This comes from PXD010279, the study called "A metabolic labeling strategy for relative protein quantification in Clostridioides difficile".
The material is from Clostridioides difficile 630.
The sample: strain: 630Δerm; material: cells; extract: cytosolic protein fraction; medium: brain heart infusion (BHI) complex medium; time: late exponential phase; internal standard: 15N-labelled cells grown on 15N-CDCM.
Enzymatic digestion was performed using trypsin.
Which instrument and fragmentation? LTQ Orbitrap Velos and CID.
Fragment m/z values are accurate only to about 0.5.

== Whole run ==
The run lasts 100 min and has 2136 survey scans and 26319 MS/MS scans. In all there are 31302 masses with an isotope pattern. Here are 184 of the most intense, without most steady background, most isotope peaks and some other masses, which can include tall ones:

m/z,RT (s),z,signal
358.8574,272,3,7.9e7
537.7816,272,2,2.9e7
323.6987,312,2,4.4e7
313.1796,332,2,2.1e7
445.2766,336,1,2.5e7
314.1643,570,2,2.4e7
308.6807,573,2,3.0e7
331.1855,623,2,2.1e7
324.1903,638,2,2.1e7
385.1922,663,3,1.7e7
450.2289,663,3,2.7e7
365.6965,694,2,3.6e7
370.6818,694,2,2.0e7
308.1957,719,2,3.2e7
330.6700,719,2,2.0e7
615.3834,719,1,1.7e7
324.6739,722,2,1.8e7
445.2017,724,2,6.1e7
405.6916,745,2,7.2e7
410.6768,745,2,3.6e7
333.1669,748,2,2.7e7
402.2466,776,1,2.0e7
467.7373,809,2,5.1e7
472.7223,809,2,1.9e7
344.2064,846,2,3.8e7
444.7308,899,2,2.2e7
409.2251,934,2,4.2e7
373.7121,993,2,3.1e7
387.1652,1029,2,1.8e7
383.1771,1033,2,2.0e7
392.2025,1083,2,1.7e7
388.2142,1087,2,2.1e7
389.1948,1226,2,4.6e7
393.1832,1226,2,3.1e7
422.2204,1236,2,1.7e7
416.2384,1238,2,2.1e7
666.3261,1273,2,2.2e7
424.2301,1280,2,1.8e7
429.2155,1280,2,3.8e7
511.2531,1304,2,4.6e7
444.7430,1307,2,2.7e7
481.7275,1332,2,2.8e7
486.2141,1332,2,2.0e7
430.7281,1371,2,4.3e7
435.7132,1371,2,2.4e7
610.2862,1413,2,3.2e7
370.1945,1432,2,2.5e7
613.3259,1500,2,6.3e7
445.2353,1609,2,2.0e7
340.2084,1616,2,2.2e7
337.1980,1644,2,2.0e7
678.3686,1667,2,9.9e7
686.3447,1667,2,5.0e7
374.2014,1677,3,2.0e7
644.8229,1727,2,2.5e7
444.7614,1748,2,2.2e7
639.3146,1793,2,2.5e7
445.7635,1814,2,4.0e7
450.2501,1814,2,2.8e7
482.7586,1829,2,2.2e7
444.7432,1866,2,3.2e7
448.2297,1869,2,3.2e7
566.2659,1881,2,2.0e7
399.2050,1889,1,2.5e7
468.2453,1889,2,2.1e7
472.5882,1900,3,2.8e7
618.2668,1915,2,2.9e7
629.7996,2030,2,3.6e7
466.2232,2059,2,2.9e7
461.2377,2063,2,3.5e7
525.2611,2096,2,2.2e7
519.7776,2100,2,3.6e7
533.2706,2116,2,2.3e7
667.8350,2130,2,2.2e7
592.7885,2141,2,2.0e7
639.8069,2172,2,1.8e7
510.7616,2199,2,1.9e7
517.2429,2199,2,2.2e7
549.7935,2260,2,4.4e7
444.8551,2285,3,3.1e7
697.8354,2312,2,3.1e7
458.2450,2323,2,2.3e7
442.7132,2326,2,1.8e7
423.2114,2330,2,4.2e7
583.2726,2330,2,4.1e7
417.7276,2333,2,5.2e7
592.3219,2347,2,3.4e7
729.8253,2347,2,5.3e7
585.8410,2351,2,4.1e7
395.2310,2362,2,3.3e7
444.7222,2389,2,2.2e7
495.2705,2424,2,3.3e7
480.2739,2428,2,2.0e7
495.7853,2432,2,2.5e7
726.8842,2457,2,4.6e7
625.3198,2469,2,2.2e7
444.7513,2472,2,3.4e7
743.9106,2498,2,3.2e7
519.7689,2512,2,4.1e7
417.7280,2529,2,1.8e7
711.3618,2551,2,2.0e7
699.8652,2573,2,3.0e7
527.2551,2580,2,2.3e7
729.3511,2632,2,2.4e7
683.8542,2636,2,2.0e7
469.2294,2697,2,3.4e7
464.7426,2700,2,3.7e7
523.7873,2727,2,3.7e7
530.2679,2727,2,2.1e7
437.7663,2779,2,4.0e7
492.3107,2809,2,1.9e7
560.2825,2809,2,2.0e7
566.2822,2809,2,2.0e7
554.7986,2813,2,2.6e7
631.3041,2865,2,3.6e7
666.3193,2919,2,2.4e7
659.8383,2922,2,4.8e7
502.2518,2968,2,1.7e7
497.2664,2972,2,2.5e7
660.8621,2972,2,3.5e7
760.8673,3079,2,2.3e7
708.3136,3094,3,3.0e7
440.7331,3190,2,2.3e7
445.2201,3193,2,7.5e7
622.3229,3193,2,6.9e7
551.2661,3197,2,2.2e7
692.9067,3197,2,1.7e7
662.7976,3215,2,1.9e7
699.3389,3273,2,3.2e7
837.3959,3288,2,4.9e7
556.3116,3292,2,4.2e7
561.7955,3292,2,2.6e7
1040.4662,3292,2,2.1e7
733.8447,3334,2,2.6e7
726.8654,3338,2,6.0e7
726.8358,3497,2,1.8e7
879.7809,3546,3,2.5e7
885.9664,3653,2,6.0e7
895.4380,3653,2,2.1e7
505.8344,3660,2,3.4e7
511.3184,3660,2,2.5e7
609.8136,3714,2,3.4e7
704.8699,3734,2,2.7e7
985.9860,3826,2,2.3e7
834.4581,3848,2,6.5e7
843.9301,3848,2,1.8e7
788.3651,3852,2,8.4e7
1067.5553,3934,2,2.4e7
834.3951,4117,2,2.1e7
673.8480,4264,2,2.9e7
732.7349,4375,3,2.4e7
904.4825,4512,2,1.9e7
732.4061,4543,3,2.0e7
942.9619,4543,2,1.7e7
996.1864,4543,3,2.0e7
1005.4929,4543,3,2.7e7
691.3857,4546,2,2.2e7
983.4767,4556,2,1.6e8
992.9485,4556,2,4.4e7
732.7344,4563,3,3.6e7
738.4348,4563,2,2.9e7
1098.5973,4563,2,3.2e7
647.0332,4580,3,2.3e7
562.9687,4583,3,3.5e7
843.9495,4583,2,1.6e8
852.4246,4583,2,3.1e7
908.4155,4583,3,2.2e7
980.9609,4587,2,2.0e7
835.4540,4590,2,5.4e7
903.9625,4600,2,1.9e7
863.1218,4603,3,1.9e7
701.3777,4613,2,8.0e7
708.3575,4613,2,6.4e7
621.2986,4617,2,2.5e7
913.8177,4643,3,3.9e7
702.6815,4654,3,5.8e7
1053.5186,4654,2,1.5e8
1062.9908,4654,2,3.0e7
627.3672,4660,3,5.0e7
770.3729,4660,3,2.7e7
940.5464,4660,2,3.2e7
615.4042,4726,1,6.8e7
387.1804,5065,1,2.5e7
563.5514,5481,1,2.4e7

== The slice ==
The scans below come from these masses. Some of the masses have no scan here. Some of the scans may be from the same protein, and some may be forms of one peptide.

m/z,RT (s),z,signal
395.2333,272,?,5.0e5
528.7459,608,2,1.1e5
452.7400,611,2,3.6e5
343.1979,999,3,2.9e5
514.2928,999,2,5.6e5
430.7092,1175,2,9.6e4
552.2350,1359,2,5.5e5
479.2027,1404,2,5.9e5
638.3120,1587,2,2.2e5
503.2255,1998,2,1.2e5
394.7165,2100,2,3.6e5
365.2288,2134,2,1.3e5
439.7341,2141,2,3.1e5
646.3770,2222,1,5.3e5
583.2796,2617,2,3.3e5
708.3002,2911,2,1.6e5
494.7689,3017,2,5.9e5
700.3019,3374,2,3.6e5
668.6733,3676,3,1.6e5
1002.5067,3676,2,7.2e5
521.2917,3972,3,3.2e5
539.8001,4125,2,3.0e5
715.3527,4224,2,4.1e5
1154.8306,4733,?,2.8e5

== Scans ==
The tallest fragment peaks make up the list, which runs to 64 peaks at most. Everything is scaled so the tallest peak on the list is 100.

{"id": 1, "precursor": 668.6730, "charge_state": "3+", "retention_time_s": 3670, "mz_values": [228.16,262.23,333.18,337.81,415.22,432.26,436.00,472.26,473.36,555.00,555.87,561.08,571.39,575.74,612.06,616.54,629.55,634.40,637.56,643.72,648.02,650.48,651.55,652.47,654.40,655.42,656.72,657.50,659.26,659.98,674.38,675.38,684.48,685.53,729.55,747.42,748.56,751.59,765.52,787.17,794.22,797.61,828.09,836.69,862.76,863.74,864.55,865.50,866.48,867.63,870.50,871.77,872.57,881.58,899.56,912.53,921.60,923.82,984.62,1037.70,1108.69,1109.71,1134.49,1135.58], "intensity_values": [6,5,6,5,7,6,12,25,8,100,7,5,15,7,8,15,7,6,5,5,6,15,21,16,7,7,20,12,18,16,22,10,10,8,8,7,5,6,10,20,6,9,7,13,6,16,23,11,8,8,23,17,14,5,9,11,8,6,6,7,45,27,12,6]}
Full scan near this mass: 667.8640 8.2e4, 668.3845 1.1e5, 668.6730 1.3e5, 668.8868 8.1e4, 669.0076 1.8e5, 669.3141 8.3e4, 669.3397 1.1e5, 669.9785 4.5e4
Peak labels: [(674.38, "y6"), (337.81, "y6 2+"), (870.50, "y8"), (436.00, "y8 2+"), (984.62, "y9"), (629.55, "y12 2+"), (787.17, "y15 2+"), (836.69, "y16 2+"), (262.23, "b2"), (333.18, "b3"), (432.26, "b4"), (634.40, "b6"), (747.42, "b7"), (1134.49, "b11"), (616.54, "b12 2+"), (415.22, "b4-NH3"), (729.55, "b7-H2O"), (675.38, "y6 isotope"), (1135.58, "b11 isotope")]
Ranked matches: {"NFAVTTIDTGNPVPEGFPK": "secure"}

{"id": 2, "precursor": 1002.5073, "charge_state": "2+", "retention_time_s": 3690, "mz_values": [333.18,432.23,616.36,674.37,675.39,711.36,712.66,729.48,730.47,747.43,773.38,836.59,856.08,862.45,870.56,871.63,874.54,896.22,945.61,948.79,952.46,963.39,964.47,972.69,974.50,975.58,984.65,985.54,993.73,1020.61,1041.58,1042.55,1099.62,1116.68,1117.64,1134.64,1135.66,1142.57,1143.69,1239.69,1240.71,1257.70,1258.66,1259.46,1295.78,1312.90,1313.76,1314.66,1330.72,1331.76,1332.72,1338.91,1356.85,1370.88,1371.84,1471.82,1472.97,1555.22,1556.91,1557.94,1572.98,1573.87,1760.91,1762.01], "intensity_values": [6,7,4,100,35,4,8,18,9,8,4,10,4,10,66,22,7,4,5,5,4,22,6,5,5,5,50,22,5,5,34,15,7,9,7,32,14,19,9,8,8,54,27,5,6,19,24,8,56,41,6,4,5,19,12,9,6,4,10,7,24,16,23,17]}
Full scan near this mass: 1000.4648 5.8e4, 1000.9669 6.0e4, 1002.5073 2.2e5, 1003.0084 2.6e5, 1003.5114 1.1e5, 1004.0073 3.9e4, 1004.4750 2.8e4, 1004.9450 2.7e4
Same neutral mass as scan 1, in a different charge state and at about the same time. The peaks in common include that scan's b3, b4, b7, b11, y6, y8, y9 and y16 2+.
Peak labels: [(674.37, "y6"), (773.38, "y7"), (870.56, "y8"), (984.65, "y9"), (1041.58, "y10"), (1142.57, "y11"), (1257.70, "y12"), (1370.88, "y13"), (1471.82, "y14"), (1572.98, "y15"), (836.59, "y16 2+"), (333.18, "b3"), (432.23, "b4"), (747.43, "b7"), (862.45, "b8"), (1020.61, "b10"), (1134.64, "b11"), (1330.72, "b13"), (1556.91, "b15"), (1760.91, "b17"), (1239.69, "y12-H2O"), (1240.71, "y12-NH3"), (616.36, "b6-H2O"), (729.48, "b7-H2O"), (1116.68, "b11-H2O"), (1313.76, "b13-NH3"), (993.73, "precursor-H2O 2+"), (675.39, "y6 isotope"), (871.63, "y8 isotope"), (985.54, "y9 isotope"), (1042.55, "y10 isotope"), (1135.66, "b11 isotope"), (1143.69, "y11 isotope"), (1258.66, "y12 isotope"), (1314.66, "b13-NH3 isotope"), (1331.76, "b13 isotope"), (1371.84, "y13 isotope"), (1472.97, "y14 isotope"), (1557.94, "b15 isotope"), (1573.87, "y15 isotope"), (1762.01, "b17 isotope")]
Ranked matches: {"NFAVTTIDTGNPVPEGFPK": "secure"}

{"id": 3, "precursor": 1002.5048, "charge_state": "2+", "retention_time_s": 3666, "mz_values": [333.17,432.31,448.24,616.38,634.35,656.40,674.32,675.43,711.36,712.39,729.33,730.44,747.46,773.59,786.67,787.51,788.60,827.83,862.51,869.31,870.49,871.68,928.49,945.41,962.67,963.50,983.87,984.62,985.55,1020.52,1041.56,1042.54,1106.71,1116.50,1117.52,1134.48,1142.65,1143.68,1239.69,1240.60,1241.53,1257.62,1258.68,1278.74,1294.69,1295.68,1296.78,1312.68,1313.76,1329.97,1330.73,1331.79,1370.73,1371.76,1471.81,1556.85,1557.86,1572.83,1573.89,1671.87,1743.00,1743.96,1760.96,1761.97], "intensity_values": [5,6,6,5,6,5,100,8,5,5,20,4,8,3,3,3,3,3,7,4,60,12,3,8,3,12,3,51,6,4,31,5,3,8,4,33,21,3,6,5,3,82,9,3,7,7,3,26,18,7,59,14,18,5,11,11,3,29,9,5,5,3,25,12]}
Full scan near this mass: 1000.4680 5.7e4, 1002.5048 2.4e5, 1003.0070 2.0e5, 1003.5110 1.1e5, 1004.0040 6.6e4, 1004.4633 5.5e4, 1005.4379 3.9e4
Same neutral mass as scan 1, in a different charge state and at about the same time. The peaks in common include that scan's b3, b4, b6, b7, b11, y6, y8 and y9.
Peak labels: [(448.24, "y4"), (674.32, "y6"), (773.59, "y7"), (870.49, "y8"), (984.62, "y9"), (1041.56, "y10"), (1142.65, "y11"), (1257.62, "y12"), (1370.73, "y13"), (1471.81, "y14"), (1572.83, "y15"), (1671.87, "y16"), (333.17, "b3"), (432.31, "b4"), (634.35, "b6"), (747.46, "b7"), (862.51, "b8"), (963.50, "b9"), (1020.52, "b10"), (1134.48, "b11"), (1330.73, "b13"), (1556.85, "b15"), (1760.96, "b17"), (656.40, "y6-H2O"), (1239.69, "y12-H2O"), (616.38, "b6-H2O"), (729.33, "b7-H2O"), (1116.50, "b11-H2O"), (1312.68, "b13-H2O"), (675.43, "y6 isotope"), (871.68, "y8 isotope"), (985.55, "y9 isotope"), (1042.54, "y10 isotope"), (1143.68, "y11 isotope"), (1258.68, "y12 isotope"), (1313.76, "b13-H2O isotope"), (1331.79, "b13 isotope"), (1371.76, "y13 isotope"), (1557.86, "b15 isotope"), (1573.89, "y15 isotope"), (1761.97, "b17 isotope")]
Ranked matches: {"NFAVTTIDTGNPVPEGFPK": "secure"}

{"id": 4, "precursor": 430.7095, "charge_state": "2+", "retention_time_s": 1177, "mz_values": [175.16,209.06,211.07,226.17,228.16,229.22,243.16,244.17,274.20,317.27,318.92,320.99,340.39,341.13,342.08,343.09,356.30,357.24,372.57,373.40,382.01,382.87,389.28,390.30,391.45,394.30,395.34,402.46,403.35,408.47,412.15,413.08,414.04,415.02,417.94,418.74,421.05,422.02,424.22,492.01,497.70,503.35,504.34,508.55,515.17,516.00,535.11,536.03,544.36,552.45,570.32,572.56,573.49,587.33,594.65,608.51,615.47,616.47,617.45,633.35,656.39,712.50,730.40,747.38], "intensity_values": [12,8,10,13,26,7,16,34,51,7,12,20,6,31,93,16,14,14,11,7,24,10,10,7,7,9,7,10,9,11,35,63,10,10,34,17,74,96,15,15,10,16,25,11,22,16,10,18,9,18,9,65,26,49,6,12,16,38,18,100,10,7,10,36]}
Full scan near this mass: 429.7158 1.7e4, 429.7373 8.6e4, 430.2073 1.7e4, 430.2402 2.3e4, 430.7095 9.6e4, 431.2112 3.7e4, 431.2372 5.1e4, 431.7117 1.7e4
Peak labels: [(175.16, "y1"), (274.20, "y2"), (389.28, "y3"), (504.34, "y4"), (633.35, "y5"), (317.27, "y5 2+"), (747.38, "y6"), (228.16, "b2"), (357.24, "b3"), (587.33, "b5"), (730.40, "y6-NH3"), (211.07, "b2-NH3"), (340.39, "b3-NH3"), (422.02, "precursor-H2O 2+")]
Ranked matches: {"INEDDVR": "secure"}

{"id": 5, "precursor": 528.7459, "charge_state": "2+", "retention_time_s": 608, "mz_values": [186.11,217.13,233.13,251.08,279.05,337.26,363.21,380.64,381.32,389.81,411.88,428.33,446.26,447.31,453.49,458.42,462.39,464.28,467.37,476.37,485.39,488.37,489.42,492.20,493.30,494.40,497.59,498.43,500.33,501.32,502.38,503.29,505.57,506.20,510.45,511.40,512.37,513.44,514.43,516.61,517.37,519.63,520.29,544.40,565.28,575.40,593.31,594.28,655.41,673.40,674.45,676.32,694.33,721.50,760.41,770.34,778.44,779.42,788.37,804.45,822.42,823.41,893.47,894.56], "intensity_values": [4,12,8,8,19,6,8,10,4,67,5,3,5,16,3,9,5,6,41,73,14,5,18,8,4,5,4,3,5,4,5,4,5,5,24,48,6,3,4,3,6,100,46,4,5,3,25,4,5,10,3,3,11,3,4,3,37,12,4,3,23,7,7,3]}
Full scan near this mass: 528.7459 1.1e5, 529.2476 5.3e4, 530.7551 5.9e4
Peak labels: [(363.21, "y3"), (492.20, "y4"), (593.31, "y5"), (778.44, "y7"), (389.81, "y7 2+"), (893.47, "y8"), (279.05, "b2"), (464.28, "b4"), (565.28, "b5"), (694.33, "b6"), (822.42, "b7"), (476.37, "b8 2+"), (217.13, "y2-H2O"), (760.41, "y7-H2O"), (446.26, "b4-H2O"), (676.32, "b6-H2O"), (804.45, "b7-H2O"), (251.08, "a2"), (447.31, "y8 2+ or b4-NH3"), (519.63, "precursor-H2O 2+"), (594.28, "y5 isotope"), (779.42, "y7 isotope"), (823.41, "b7 isotope"), (894.56, "y8 isotope")]
Ranked matches: {"YDGKTEKES": "secure"}

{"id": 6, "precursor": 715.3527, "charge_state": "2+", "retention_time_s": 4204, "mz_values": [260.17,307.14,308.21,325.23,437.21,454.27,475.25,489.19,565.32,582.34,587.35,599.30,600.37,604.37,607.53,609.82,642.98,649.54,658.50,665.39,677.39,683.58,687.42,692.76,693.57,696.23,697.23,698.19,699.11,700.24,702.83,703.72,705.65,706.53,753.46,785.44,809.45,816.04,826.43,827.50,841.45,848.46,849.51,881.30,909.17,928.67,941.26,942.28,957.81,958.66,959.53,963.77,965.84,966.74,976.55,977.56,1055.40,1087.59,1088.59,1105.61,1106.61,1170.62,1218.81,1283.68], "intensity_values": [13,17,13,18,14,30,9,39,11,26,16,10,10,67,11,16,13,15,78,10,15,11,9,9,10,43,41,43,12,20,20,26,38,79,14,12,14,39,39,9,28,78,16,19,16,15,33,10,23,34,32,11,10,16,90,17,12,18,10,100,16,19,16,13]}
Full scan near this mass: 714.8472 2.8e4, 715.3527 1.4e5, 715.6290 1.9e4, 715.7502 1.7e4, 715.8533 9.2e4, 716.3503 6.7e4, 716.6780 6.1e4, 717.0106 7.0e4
Peak labels: [(260.17, "y2"), (604.37, "y5"), (848.46, "y7"), (976.55, "y8"), (1105.61, "y9"), (609.82, "y10 2+"), (658.50, "y11 2+"), (325.23, "b3"), (454.27, "b4"), (582.34, "b5"), (826.43, "b7"), (1055.40, "b9"), (1170.62, "b10"), (1283.68, "b11"), (587.35, "y5-NH3"), (1087.59, "y9-H2O"), (307.14, "b3-H2O"), (437.21, "b4-NH3"), (565.32, "b5-NH3"), (809.45, "b7-NH3"), (489.19, "y4 or y8 2+"), (706.53, "precursor-H2O 2+"), (827.50, "b7 isotope"), (849.51, "y7 isotope"), (977.56, "y8 isotope"), (1106.61, "y9 isotope")]
Ranked matches: {"NPLEQMIDNDLK": "secure"}

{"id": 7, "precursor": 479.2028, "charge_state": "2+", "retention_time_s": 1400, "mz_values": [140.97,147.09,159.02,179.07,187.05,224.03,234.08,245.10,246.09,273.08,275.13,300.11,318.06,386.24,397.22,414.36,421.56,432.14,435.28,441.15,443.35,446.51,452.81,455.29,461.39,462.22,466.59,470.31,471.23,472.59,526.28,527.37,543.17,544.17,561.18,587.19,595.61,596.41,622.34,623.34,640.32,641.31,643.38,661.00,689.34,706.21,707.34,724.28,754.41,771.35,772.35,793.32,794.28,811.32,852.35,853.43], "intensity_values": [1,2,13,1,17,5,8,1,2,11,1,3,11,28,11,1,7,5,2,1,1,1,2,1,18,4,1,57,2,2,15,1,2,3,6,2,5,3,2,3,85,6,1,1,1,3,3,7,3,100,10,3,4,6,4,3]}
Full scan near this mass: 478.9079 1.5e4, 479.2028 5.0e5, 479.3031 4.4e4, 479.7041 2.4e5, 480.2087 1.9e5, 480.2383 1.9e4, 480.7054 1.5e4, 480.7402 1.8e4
Peak labels: [(147.09, "y1"), (234.08, "y2"), (397.22, "y3"), (526.28, "y4"), (640.32, "y5"), (771.35, "y6"), (386.24, "y6 2+"), (187.05, "b2"), (318.06, "b3"), (432.14, "b4"), (561.18, "b5"), (724.28, "b6"), (811.32, "b7"), (623.34, "y5-NH3"), (754.41, "y6-NH3"), (300.11, "b3-H2O"), (543.17, "b5-H2O"), (544.17, "b5-NH3"), (706.21, "b6-H2O"), (707.34, "b6-NH3"), (793.32, "b7-H2O"), (794.28, "b7-NH3"), (159.02, "a2"), (470.31, "precursor-H2O 2+"), (527.37, "y4 isotope"), (641.31, "y5 isotope"), (772.35, "y6 isotope")]
Ranked matches: {"DAMNEYSK": "secure"}

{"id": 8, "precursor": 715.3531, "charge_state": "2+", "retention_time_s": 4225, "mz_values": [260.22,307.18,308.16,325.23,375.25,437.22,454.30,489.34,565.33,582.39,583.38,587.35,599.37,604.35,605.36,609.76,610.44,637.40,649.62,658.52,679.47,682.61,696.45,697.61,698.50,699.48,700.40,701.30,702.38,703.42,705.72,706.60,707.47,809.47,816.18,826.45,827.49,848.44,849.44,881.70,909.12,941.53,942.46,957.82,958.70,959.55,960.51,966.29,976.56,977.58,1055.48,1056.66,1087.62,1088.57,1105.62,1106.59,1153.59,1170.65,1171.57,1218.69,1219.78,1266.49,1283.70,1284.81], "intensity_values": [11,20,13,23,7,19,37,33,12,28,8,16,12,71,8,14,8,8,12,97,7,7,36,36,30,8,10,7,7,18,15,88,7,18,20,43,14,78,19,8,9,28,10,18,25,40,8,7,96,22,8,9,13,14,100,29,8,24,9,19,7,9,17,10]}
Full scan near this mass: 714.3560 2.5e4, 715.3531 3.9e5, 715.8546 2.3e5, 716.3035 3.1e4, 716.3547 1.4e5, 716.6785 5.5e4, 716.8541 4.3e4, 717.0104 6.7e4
The same precursor as scan 6 and at about the same time. Recurring here: that scan's b10, b11, y2, y5, y7, y8, y9 and y11 2+.
Peak labels: [(260.22, "y2"), (375.25, "y3"), (489.34, "y4"), (604.35, "y5"), (848.44, "y7"), (976.56, "y8"), (1105.62, "y9"), (1218.69, "y10"), (658.52, "y11 2+"), (325.23, "b3"), (454.30, "b4"), (582.39, "b5"), (826.45, "b7"), (941.53, "b8"), (1055.48, "b9"), (1170.65, "b10"), (1283.70, "b11"), (587.35, "y5-NH3"), (700.40, "y6-NH3"), (959.55, "y8-NH3"), (1087.62, "y9-H2O"), (1088.57, "y9-NH3"), (307.18, "b3-H2O"), (437.22, "b4-NH3"), (565.33, "b5-NH3"), (809.47, "b7-NH3"), (1153.59, "b10-NH3"), (706.60, "precursor-H2O 2+"), (583.38, "b5 isotope"), (605.36, "y5 isotope"), (827.49, "b7 isotope"), (849.44, "y7 isotope"), (942.46, "b8 isotope"), (960.51, "y8-NH3 isotope"), (977.58, "y8 isotope"), (1106.59, "y9 isotope"), (1171.57, "b10 isotope"), (1219.78, "y10 isotope"), (1284.81, "b11 isotope")]
Ranked matches: {"NPLEQMIDNDLK": "secure"}

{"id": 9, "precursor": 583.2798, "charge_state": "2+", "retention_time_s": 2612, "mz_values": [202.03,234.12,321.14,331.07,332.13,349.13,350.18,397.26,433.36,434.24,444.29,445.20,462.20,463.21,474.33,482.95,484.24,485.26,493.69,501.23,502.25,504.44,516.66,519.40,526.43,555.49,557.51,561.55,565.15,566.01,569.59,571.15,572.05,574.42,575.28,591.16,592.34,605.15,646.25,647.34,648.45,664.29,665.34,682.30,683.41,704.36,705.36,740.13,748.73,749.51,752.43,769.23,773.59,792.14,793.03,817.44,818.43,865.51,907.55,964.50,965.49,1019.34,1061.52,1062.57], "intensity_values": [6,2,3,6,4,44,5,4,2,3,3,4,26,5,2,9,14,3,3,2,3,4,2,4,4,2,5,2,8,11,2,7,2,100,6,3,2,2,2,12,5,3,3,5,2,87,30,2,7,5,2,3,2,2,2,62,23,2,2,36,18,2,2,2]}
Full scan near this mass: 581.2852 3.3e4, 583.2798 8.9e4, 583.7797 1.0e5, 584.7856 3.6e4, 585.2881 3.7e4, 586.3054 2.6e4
Peak labels: [(234.12, "y2"), (397.26, "y3"), (484.24, "y4"), (647.34, "y5"), (704.36, "y6"), (817.44, "y7"), (964.50, "y8"), (482.95, "y8 2+"), (526.43, "y9 2+"), (202.03, "b2"), (349.13, "b3"), (462.20, "b4"), (519.40, "b5"), (682.30, "b6"), (769.23, "b7"), (331.07, "b3-H2O"), (444.29, "b4-H2O"), (445.20, "b4-NH3"), (501.23, "b5-H2O"), (502.25, "b5-NH3"), (664.29, "b6-H2O"), (665.34, "b6-NH3"), (321.14, "a3"), (434.24, "a4"), (574.42, "precursor-H2O 2+"), (350.18, "b3 isotope"), (463.21, "b4 isotope"), (485.26, "y4 isotope"), (648.45, "y5 isotope"), (683.41, "b6 isotope"), (705.36, "y6 isotope"), (818.43, "y7 isotope"), (965.49, "y8 isotope")]
Ranked matches: {"NSFIGYSYSK": "secure"}

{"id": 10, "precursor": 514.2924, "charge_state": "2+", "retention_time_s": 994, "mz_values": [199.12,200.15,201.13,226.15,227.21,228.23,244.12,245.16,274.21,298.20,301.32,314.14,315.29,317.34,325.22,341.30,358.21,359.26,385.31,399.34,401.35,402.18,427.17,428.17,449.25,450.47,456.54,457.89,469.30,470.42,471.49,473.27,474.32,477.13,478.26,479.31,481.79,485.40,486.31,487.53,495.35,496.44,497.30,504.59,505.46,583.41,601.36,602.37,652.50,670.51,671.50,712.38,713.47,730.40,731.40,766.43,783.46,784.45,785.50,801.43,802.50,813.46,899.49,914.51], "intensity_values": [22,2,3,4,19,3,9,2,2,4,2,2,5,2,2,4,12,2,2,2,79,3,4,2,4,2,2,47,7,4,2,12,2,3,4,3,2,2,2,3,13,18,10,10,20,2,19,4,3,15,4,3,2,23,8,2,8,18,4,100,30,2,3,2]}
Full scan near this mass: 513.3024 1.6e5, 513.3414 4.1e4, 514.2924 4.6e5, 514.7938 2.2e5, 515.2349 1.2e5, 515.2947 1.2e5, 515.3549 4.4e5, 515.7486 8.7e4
Peak labels: [(244.12, "y2"), (358.21, "y3"), (473.27, "y4"), (601.36, "y5"), (730.40, "y6"), (801.43, "y7"), (401.35, "y7 2+"), (914.51, "y8"), (457.89, "y8 2+"), (227.21, "b2"), (298.20, "b3"), (427.17, "b4"), (670.51, "b6"), (784.45, "b7"), (226.15, "y2-H2O"), (341.30, "y3-NH3"), (583.41, "y5-H2O"), (712.38, "y6-H2O"), (783.46, "y7-H2O"), (766.43, "b7-H2O"), (199.12, "a2"), (505.46, "precursor-H2O 2+"), (359.26, "y3 isotope"), (428.17, "b4 isotope"), (474.32, "y4 isotope"), (602.37, "y5 isotope"), (671.50, "b6 isotope"), (731.40, "y6 isotope"), (785.50, "b7 isotope"), (802.50, "y7 isotope")]
Ranked matches: {"LLAEKDNPK": "secure"}

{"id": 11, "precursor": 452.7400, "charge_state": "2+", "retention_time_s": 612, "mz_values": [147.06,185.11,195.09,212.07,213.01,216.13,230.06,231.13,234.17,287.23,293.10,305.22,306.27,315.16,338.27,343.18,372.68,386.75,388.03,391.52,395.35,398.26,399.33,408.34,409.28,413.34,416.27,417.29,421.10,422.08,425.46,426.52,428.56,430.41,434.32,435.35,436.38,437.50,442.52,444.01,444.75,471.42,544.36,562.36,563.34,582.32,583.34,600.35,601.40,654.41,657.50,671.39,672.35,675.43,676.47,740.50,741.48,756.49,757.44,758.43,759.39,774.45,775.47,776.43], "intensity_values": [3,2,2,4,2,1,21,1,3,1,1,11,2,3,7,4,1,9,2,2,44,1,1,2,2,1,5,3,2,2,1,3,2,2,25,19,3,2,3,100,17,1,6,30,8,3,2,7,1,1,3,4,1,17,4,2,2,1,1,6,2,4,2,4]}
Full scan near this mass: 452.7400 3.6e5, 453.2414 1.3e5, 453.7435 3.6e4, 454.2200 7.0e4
Peak labels: [(147.06, "y1"), (234.17, "y2"), (305.22, "y3"), (434.32, "y4"), (562.36, "y5"), (675.43, "y6"), (338.27, "y6 2+"), (395.35, "y7 2+"), (230.06, "b2"), (343.18, "b3"), (600.35, "b5"), (671.39, "b6"), (758.43, "b7"), (416.27, "y4-H2O"), (544.36, "y5-H2O"), (657.50, "y6-H2O"), (212.07, "b2-H2O"), (582.32, "b5-H2O"), (315.16, "a3"), (444.01, "precursor-H2O 2+"), (563.34, "y5 isotope"), (601.40, "b5 isotope"), (672.35, "b6 isotope"), (676.47, "y6 isotope"), (759.39, "b7 isotope")]
Ranked matches: {"DNIKEASK": "secure"}

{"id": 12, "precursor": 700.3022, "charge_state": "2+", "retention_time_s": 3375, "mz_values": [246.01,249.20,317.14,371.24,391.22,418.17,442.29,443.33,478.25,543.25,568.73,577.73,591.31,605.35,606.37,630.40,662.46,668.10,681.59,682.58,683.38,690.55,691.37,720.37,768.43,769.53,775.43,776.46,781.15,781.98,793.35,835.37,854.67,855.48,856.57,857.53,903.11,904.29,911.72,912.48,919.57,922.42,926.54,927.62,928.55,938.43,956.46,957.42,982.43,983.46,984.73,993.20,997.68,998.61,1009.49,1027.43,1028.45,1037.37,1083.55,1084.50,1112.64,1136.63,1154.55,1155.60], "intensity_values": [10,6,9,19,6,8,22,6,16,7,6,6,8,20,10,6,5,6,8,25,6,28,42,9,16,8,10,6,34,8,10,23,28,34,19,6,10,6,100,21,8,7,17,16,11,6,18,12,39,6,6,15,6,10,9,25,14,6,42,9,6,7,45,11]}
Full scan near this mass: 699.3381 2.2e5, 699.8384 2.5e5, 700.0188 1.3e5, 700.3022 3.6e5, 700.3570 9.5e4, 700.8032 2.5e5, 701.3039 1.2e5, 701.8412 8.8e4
Peak labels: [(478.25, "y4"), (591.31, "y5"), (720.37, "y6"), (835.37, "y7"), (982.43, "y8"), (1083.55, "y9"), (1154.55, "y10"), (577.73, "y10 2+"), (246.01, "b2"), (317.14, "b3"), (418.17, "b4"), (922.42, "b8"), (1037.37, "b9"), (1136.63, "y10-H2O"), (1009.49, "a9"), (691.37, "precursor-H2O 2+"), (983.46, "y8 isotope"), (1084.50, "y9 isotope"), (1155.60, "y10 isotope")]
Ranked matches: {"NMATFDEIDMGR": "secure"}

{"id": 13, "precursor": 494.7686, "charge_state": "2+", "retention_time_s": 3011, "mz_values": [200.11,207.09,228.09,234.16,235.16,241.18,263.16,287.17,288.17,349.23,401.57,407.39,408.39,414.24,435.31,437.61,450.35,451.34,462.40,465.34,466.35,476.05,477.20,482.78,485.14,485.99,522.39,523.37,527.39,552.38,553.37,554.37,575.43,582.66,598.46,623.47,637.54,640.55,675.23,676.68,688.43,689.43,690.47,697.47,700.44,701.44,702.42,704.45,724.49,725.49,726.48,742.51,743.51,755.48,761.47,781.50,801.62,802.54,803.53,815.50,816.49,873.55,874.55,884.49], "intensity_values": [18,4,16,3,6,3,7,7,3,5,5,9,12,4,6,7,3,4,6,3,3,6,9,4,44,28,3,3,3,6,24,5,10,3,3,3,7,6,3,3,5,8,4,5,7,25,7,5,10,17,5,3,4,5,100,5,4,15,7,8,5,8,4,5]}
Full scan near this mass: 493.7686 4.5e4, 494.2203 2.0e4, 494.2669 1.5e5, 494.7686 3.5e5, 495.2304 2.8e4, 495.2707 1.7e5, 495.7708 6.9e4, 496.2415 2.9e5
Peak labels: [(234.16, "y2"), (349.23, "y3"), (462.40, "y4"), (575.43, "y5"), (704.45, "y6"), (761.47, "y7"), (228.09, "b2"), (414.24, "b4"), (527.39, "b5"), (640.55, "b6"), (755.48, "b7"), (743.51, "y7-H2O"), (623.47, "b6-NH3"), (200.11, "a2")]
Ranked matches: {"NLGELLDSK": "secure"}

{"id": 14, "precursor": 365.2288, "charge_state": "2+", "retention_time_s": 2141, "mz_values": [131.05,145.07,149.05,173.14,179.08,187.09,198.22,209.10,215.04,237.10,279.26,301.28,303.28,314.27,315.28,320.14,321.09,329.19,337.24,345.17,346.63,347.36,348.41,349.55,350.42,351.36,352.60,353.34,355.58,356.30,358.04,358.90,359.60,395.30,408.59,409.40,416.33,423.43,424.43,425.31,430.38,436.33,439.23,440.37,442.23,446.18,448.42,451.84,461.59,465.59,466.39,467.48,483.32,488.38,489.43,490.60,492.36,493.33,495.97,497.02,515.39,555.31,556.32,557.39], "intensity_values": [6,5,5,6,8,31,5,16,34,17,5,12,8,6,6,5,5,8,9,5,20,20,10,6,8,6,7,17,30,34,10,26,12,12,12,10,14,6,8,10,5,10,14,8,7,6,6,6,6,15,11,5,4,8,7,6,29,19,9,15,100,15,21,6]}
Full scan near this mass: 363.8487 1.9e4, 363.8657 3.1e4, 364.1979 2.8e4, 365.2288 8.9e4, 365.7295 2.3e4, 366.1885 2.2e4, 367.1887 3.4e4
Peak labels: [(416.33, "y4"), (515.39, "y5"), (215.04, "b2"), (314.27, "b3"), (187.09, "a2"), (356.30, "precursor-H2O 2+")]
Ranked matches: {"DVVGIVK": "uncertain"}

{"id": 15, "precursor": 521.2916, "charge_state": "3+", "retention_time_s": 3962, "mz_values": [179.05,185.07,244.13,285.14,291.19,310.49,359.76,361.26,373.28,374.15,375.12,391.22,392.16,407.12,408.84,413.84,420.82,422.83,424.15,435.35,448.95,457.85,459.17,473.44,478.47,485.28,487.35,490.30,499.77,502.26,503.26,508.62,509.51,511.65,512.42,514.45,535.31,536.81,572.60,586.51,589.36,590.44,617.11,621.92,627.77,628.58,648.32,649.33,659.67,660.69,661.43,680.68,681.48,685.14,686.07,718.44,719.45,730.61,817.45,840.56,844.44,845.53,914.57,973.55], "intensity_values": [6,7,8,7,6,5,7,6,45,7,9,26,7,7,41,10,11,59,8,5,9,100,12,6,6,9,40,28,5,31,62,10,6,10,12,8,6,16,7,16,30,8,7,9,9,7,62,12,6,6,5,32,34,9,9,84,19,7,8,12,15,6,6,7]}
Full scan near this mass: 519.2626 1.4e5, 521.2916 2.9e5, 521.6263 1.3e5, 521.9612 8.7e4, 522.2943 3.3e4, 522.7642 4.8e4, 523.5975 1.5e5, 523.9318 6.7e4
Peak labels: [(244.13, "y2"), (391.22, "y3"), (490.30, "y4"), (589.36, "y5"), (718.44, "y6"), (359.76, "y6 2+"), (817.45, "y7"), (914.57, "y8"), (457.85, "y8 2+"), (485.28, "b5"), (648.32, "b6"), (373.28, "b7 2+"), (844.44, "b8"), (422.83, "b8 2+"), (973.55, "b9"), (487.35, "b9 2+"), (536.81, "b10 2+"), (586.51, "b11 2+"), (448.95, "y8-H2O 2+"), (413.84, "b8-H2O 2+"), (392.16, "y3 isotope"), (590.44, "y5 isotope"), (649.33, "b6 isotope"), (719.45, "y6 isotope"), (845.53, "b8 isotope")]
Ranked matches: {"LKGEGYPVEVVFPK": "secure"}

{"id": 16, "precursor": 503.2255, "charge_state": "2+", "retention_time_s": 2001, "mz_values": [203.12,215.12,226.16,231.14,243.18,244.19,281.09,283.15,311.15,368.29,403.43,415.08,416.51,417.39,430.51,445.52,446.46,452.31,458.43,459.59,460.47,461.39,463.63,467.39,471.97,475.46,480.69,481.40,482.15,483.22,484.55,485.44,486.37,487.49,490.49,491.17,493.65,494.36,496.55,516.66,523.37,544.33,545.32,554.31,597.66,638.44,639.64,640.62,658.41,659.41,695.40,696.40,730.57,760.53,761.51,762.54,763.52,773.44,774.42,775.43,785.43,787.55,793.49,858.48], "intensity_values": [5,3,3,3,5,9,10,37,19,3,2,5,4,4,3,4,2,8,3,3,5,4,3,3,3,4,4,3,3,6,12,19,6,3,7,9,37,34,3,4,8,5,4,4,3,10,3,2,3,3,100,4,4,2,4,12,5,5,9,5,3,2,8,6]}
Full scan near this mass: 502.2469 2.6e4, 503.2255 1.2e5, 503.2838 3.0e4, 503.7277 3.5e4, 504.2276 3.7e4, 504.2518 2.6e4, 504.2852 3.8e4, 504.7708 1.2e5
Peak labels: [(452.31, "y3"), (523.37, "y4"), (638.44, "y5"), (695.40, "y6"), (858.48, "y7"), (311.15, "b2"), (368.29, "b3"), (483.22, "b4"), (554.31, "b5"), (283.15, "a2"), (494.36, "precursor-H2O 2+"), (696.40, "y6 isotope")]
Ranked matches: {"FYGDAYNR": "secure"}

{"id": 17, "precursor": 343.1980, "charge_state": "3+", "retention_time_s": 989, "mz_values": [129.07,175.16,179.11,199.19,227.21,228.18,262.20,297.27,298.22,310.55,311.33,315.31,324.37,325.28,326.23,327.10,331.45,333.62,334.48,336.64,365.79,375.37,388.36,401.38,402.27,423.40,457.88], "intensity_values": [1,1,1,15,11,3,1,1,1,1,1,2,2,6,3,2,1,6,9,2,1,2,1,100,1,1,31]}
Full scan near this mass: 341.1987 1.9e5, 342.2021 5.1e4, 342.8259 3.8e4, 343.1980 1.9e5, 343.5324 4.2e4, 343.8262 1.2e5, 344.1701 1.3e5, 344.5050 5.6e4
The same neutral mass as scan 10, at another charge and at about the same time. Shared peaks include that scan's b2, y7 2+ and y8 2+.
Peak labels: [(401.38, "y7 2+"), (457.88, "y8 2+"), (227.21, "b2"), (199.19, "a2")]
Ranked matches: {"LLAEKDNPK": "probable"}

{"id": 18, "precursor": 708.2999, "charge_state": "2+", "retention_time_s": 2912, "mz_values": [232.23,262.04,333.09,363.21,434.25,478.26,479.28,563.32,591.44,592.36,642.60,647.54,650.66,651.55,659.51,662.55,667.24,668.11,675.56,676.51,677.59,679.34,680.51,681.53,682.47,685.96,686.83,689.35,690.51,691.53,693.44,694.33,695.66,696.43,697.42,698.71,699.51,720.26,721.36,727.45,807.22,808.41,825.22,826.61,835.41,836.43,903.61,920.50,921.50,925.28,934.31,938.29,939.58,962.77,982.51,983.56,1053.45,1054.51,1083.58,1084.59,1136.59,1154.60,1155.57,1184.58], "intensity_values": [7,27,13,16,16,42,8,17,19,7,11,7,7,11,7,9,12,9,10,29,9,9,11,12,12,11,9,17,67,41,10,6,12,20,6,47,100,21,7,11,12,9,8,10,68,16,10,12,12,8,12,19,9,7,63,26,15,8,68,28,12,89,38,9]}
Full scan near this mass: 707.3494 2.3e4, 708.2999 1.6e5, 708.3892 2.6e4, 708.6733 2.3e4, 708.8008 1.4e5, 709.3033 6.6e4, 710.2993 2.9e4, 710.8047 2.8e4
Relative to scan 12, this peptide measures about 16.00 Da heavier. Shared peaks include scan 12's y4, y5, y6, y7, y8, y9 and y10. Shifted by that mass: that scan's b2 to 262.04, b3 to 333.09, b4 to 434.25, b8 to 938.29, b9 to 1053.45.
Peak labels: [(232.23, "y2"), (363.21, "y3"), (478.26, "y4"), (591.44, "y5"), (720.26, "y6"), (835.41, "y7"), (982.51, "y8"), (1083.58, "y9"), (1154.60, "y10"), (651.55, "y11 2+"), (262.04, "b2"), (333.09, "b3"), (434.25, "b4"), (696.43, "b6"), (825.22, "b7"), (938.29, "b8"), (1053.45, "b9"), (1184.58, "b10"), (1136.59, "y10-H2O"), (563.32, "b5-H2O"), (679.34, "b6-NH3"), (920.50, "b8-H2O"), (921.50, "b8-NH3"), (699.51, "precursor-H2O 2+"), (479.28, "y4 isotope"), (592.36, "y5 isotope"), (697.42, "b6 isotope"), (721.36, "y6 isotope"), (836.43, "y7 isotope"), (983.56, "y8 isotope"), (1054.51, "b9 isotope"), (1084.59, "y9 isotope"), (1155.57, "y10 isotope")]
Ranked matches: {"NM(ox)ATFDEIDMGR": "secure"}

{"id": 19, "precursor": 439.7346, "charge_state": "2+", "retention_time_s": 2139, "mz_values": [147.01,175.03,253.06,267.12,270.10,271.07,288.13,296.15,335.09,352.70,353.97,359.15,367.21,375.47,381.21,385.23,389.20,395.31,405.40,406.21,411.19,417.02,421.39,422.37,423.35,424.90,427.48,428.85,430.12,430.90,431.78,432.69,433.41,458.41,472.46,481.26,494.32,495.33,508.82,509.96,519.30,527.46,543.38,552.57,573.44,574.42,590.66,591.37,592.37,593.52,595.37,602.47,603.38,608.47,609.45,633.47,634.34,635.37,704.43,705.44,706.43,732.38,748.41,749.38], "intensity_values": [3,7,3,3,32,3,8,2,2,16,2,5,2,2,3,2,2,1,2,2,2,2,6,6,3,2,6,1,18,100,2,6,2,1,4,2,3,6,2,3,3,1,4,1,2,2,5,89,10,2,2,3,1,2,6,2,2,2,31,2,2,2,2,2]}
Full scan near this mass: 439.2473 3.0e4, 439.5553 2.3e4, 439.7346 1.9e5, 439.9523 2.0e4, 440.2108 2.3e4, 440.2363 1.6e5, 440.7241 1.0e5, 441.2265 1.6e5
Peak labels: [(494.32, "y4"), (591.37, "y5"), (704.43, "y6"), (352.70, "y6 2+"), (175.03, "b2"), (288.13, "b3"), (385.23, "b4"), (406.21, "y3-NH3"), (270.10, "b3-H2O"), (367.21, "b4-H2O"), (430.90, "precursor-H2O 2+"), (592.37, "y5 isotope"), (705.44, "y6 isotope")]
Ranked matches: {"SSLPAFEK": "secure"}

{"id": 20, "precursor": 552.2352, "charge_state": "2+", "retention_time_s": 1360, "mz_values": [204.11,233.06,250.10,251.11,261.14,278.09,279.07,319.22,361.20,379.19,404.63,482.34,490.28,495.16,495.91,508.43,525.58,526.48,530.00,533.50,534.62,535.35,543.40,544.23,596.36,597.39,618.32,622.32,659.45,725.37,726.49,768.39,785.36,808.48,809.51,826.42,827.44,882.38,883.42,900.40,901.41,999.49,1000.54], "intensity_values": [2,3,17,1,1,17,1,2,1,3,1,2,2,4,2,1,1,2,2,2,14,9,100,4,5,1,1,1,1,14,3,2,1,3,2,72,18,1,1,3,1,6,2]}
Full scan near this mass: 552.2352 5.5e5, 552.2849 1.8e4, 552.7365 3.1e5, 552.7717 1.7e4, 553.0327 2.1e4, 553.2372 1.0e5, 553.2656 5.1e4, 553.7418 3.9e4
Peak labels: [(204.11, "y2"), (319.22, "y3"), (596.36, "y5"), (725.37, "y6"), (826.42, "y7"), (495.16, "y8 2+"), (278.09, "b2"), (379.19, "b3"), (622.32, "b5"), (785.36, "b6"), (900.40, "b7"), (808.48, "y7-H2O"), (250.10, "a2"), (543.40, "precursor-H2O 2+"), (597.39, "y5 isotope"), (726.49, "y6 isotope"), (809.51, "y7-H2O isotope"), (827.44, "y7 isotope"), (901.41, "b7 isotope")]
Ranked matches: {"NYTENYDGK": "secure"}

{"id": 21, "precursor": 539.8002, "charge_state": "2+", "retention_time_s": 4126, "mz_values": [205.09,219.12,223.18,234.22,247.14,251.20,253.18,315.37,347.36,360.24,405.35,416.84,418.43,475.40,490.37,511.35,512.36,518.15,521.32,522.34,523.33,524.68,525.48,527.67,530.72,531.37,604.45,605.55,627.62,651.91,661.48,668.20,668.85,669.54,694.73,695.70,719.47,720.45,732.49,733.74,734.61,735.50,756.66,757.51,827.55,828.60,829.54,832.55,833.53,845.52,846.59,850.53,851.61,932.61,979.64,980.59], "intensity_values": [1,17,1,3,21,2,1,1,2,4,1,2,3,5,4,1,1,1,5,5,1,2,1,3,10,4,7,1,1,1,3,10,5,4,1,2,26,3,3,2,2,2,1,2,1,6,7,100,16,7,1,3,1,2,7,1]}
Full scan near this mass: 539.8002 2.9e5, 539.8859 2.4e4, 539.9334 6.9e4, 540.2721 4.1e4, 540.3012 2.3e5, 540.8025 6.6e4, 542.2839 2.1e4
Peak labels: [(234.22, "y2"), (347.36, "y3"), (418.43, "y4"), (604.45, "y5"), (719.47, "y6"), (832.55, "y7"), (979.64, "y8"), (490.37, "y8 2+"), (247.14, "b2"), (475.40, "b4"), (661.48, "b5"), (732.49, "b6"), (845.52, "b7"), (219.12, "a2"), (530.72, "precursor-H2O 2+"), (605.55, "y5 isotope"), (720.45, "y6 isotope"), (833.53, "y7 isotope"), (846.59, "b7 isotope"), (980.59, "y8 isotope")]
Ranked matches: {"VFLDWAISK": "secure"}

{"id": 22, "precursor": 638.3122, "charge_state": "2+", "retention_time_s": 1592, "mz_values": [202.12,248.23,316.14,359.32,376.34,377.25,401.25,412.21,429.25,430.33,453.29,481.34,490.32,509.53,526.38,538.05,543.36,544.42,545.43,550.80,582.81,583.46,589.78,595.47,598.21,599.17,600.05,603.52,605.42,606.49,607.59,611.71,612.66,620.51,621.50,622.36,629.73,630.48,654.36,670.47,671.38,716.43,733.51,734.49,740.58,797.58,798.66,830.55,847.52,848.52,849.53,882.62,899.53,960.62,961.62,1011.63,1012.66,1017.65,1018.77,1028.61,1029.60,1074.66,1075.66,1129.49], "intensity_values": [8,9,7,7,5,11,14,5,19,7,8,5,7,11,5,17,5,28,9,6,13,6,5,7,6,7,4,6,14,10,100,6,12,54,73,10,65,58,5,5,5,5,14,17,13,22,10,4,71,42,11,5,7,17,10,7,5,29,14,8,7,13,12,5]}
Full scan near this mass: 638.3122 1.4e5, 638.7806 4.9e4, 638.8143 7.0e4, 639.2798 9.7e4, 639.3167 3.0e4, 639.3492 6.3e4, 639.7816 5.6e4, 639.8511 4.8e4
Peak labels: [(248.23, "y2"), (377.25, "y3"), (490.32, "y4"), (605.42, "y5"), (733.51, "y6"), (847.52, "y7"), (960.62, "y8"), (1074.66, "y9"), (538.05, "y9 2+"), (202.12, "b2"), (316.14, "b3"), (429.25, "b4"), (543.36, "b5"), (671.38, "b6"), (899.53, "b8"), (1028.61, "b9"), (1129.49, "b10"), (359.32, "y3-H2O"), (716.43, "y6-NH3"), (830.55, "y7-NH3"), (412.21, "b4-NH3"), (526.38, "b5-NH3"), (654.36, "b6-NH3"), (882.62, "b8-NH3"), (1011.63, "b9-NH3"), (401.25, "a4"), (629.73, "precursor-H2O 2+"), (430.33, "b4 isotope"), (848.52, "y7 isotope"), (961.62, "y8 isotope"), (1012.66, "b9-NH3 isotope")]
Ranked matches: {"SNNINQDLETK": "secure"}

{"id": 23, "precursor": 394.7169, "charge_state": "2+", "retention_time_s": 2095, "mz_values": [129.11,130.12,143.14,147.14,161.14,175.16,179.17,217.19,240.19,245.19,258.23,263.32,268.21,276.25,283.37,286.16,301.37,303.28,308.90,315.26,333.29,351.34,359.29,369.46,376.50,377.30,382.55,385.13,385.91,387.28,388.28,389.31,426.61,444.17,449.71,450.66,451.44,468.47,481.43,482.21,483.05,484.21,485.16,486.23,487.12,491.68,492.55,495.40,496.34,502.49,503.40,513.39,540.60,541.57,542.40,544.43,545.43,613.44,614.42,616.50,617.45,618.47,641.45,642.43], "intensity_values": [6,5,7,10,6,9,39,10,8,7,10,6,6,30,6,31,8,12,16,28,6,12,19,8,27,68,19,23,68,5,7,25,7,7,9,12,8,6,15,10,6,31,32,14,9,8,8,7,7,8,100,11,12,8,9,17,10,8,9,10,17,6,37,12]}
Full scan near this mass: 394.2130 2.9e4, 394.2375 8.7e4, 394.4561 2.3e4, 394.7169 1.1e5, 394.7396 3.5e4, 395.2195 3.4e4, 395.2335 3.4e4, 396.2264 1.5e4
Peak labels: [(175.16, "y1"), (276.25, "y2"), (389.31, "y3"), (503.40, "y4"), (616.50, "y5"), (308.90, "y5 2+"), (286.16, "b3"), (513.39, "b5"), (614.42, "b6"), (268.21, "b3-H2O"), (495.40, "b5-H2O"), (258.23, "a3 or y2-H2O"), (385.91, "precursor-H2O 2+")]
Ranked matches: {"DGLNLTR": "secure"}

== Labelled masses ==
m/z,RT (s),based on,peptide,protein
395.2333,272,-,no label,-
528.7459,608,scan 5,YDGKTEKES,"ABC-type transport system, iron-family extracellular solute-binding protein (Q181C3)"
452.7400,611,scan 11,DNIKEASK,"ABC-type transport system, iron-family extracellular solute-binding protein (Q181C3)"
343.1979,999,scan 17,LLAEKDNPK,"ABC-type transport system, iron-family extracellular solute-binding protein (Q181C3)"
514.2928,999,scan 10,LLAEKDNPK,"ABC-type transport system, iron-family extracellular solute-binding protein (Q181C3)"
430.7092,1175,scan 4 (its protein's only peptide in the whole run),INEDDVR,ATPase (Q184M7) (rests on one peptide)
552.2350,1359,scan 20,NYTENYDGK,Aminotransferase (Q183R4)
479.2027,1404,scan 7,DAMNEYSK,"ABC-type transport system, iron-family extracellular solute-binding protein (Q181C3)"
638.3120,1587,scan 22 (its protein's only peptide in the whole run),SNNINQDLETK,mdeA (rests on one peptide)
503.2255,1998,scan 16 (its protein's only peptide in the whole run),FYGDAYNR,guaD (rests on one peptide)
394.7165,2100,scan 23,DGLNLTR,Aminotransferase (Q183R4)
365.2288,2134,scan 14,DVVGIVK (uncertain),"purA, if the peptide is right"
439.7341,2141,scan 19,SSLPAFEK,Aminotransferase (Q183R4)
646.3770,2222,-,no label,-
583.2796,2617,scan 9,NSFIGYSYSK,Aminotransferase (Q183R4)
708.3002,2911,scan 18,NM(ox)ATFDEIDMGR,cobT
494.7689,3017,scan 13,NLGELLDSK,Aminotransferase (Q183R4)
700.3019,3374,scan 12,NMATFDEIDMGR,cobT
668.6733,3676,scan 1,NFAVTTIDTGNPVPEGFPK,"ABC-type transport system, iron-family extracellular solute-binding protein (Q181C3)"
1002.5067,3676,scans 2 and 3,NFAVTTIDTGNPVPEGFPK,"ABC-type transport system, iron-family extracellular solute-binding protein (Q181C3)"
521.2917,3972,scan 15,LKGEGYPVEVVFPK,"ABC-type transport system, iron-family extracellular solute-binding protein (Q181C3)"
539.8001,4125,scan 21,VFLDWAISK,"ABC-type transport system, iron-family extracellular solute-binding protein (Q181C3)"
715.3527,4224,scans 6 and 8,NPLEQMIDNDLK,"ABC-type transport system, iron-family extracellular solute-binding protein (Q181C3)"
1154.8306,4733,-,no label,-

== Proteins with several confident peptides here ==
- Scans 1, 2, 3, 5, 6, 7, 8, 10, 11, 15, 17 and 21: 8 peptides of ABC-type transport system, iron-family extracellular solute-binding protein (CD630_35250, Q181C3). These scans cover residues 83-91, 246-259, 275-330 and 347-355 of its 355 residues.
- Scans 9, 13, 19, 20 and 23: 5 peptides of Aminotransferase (CD630_28280, Q183R4). These scans cover residues 94-100, 139-147, 196-204, 239-248 and 384-391 of its 399 residues.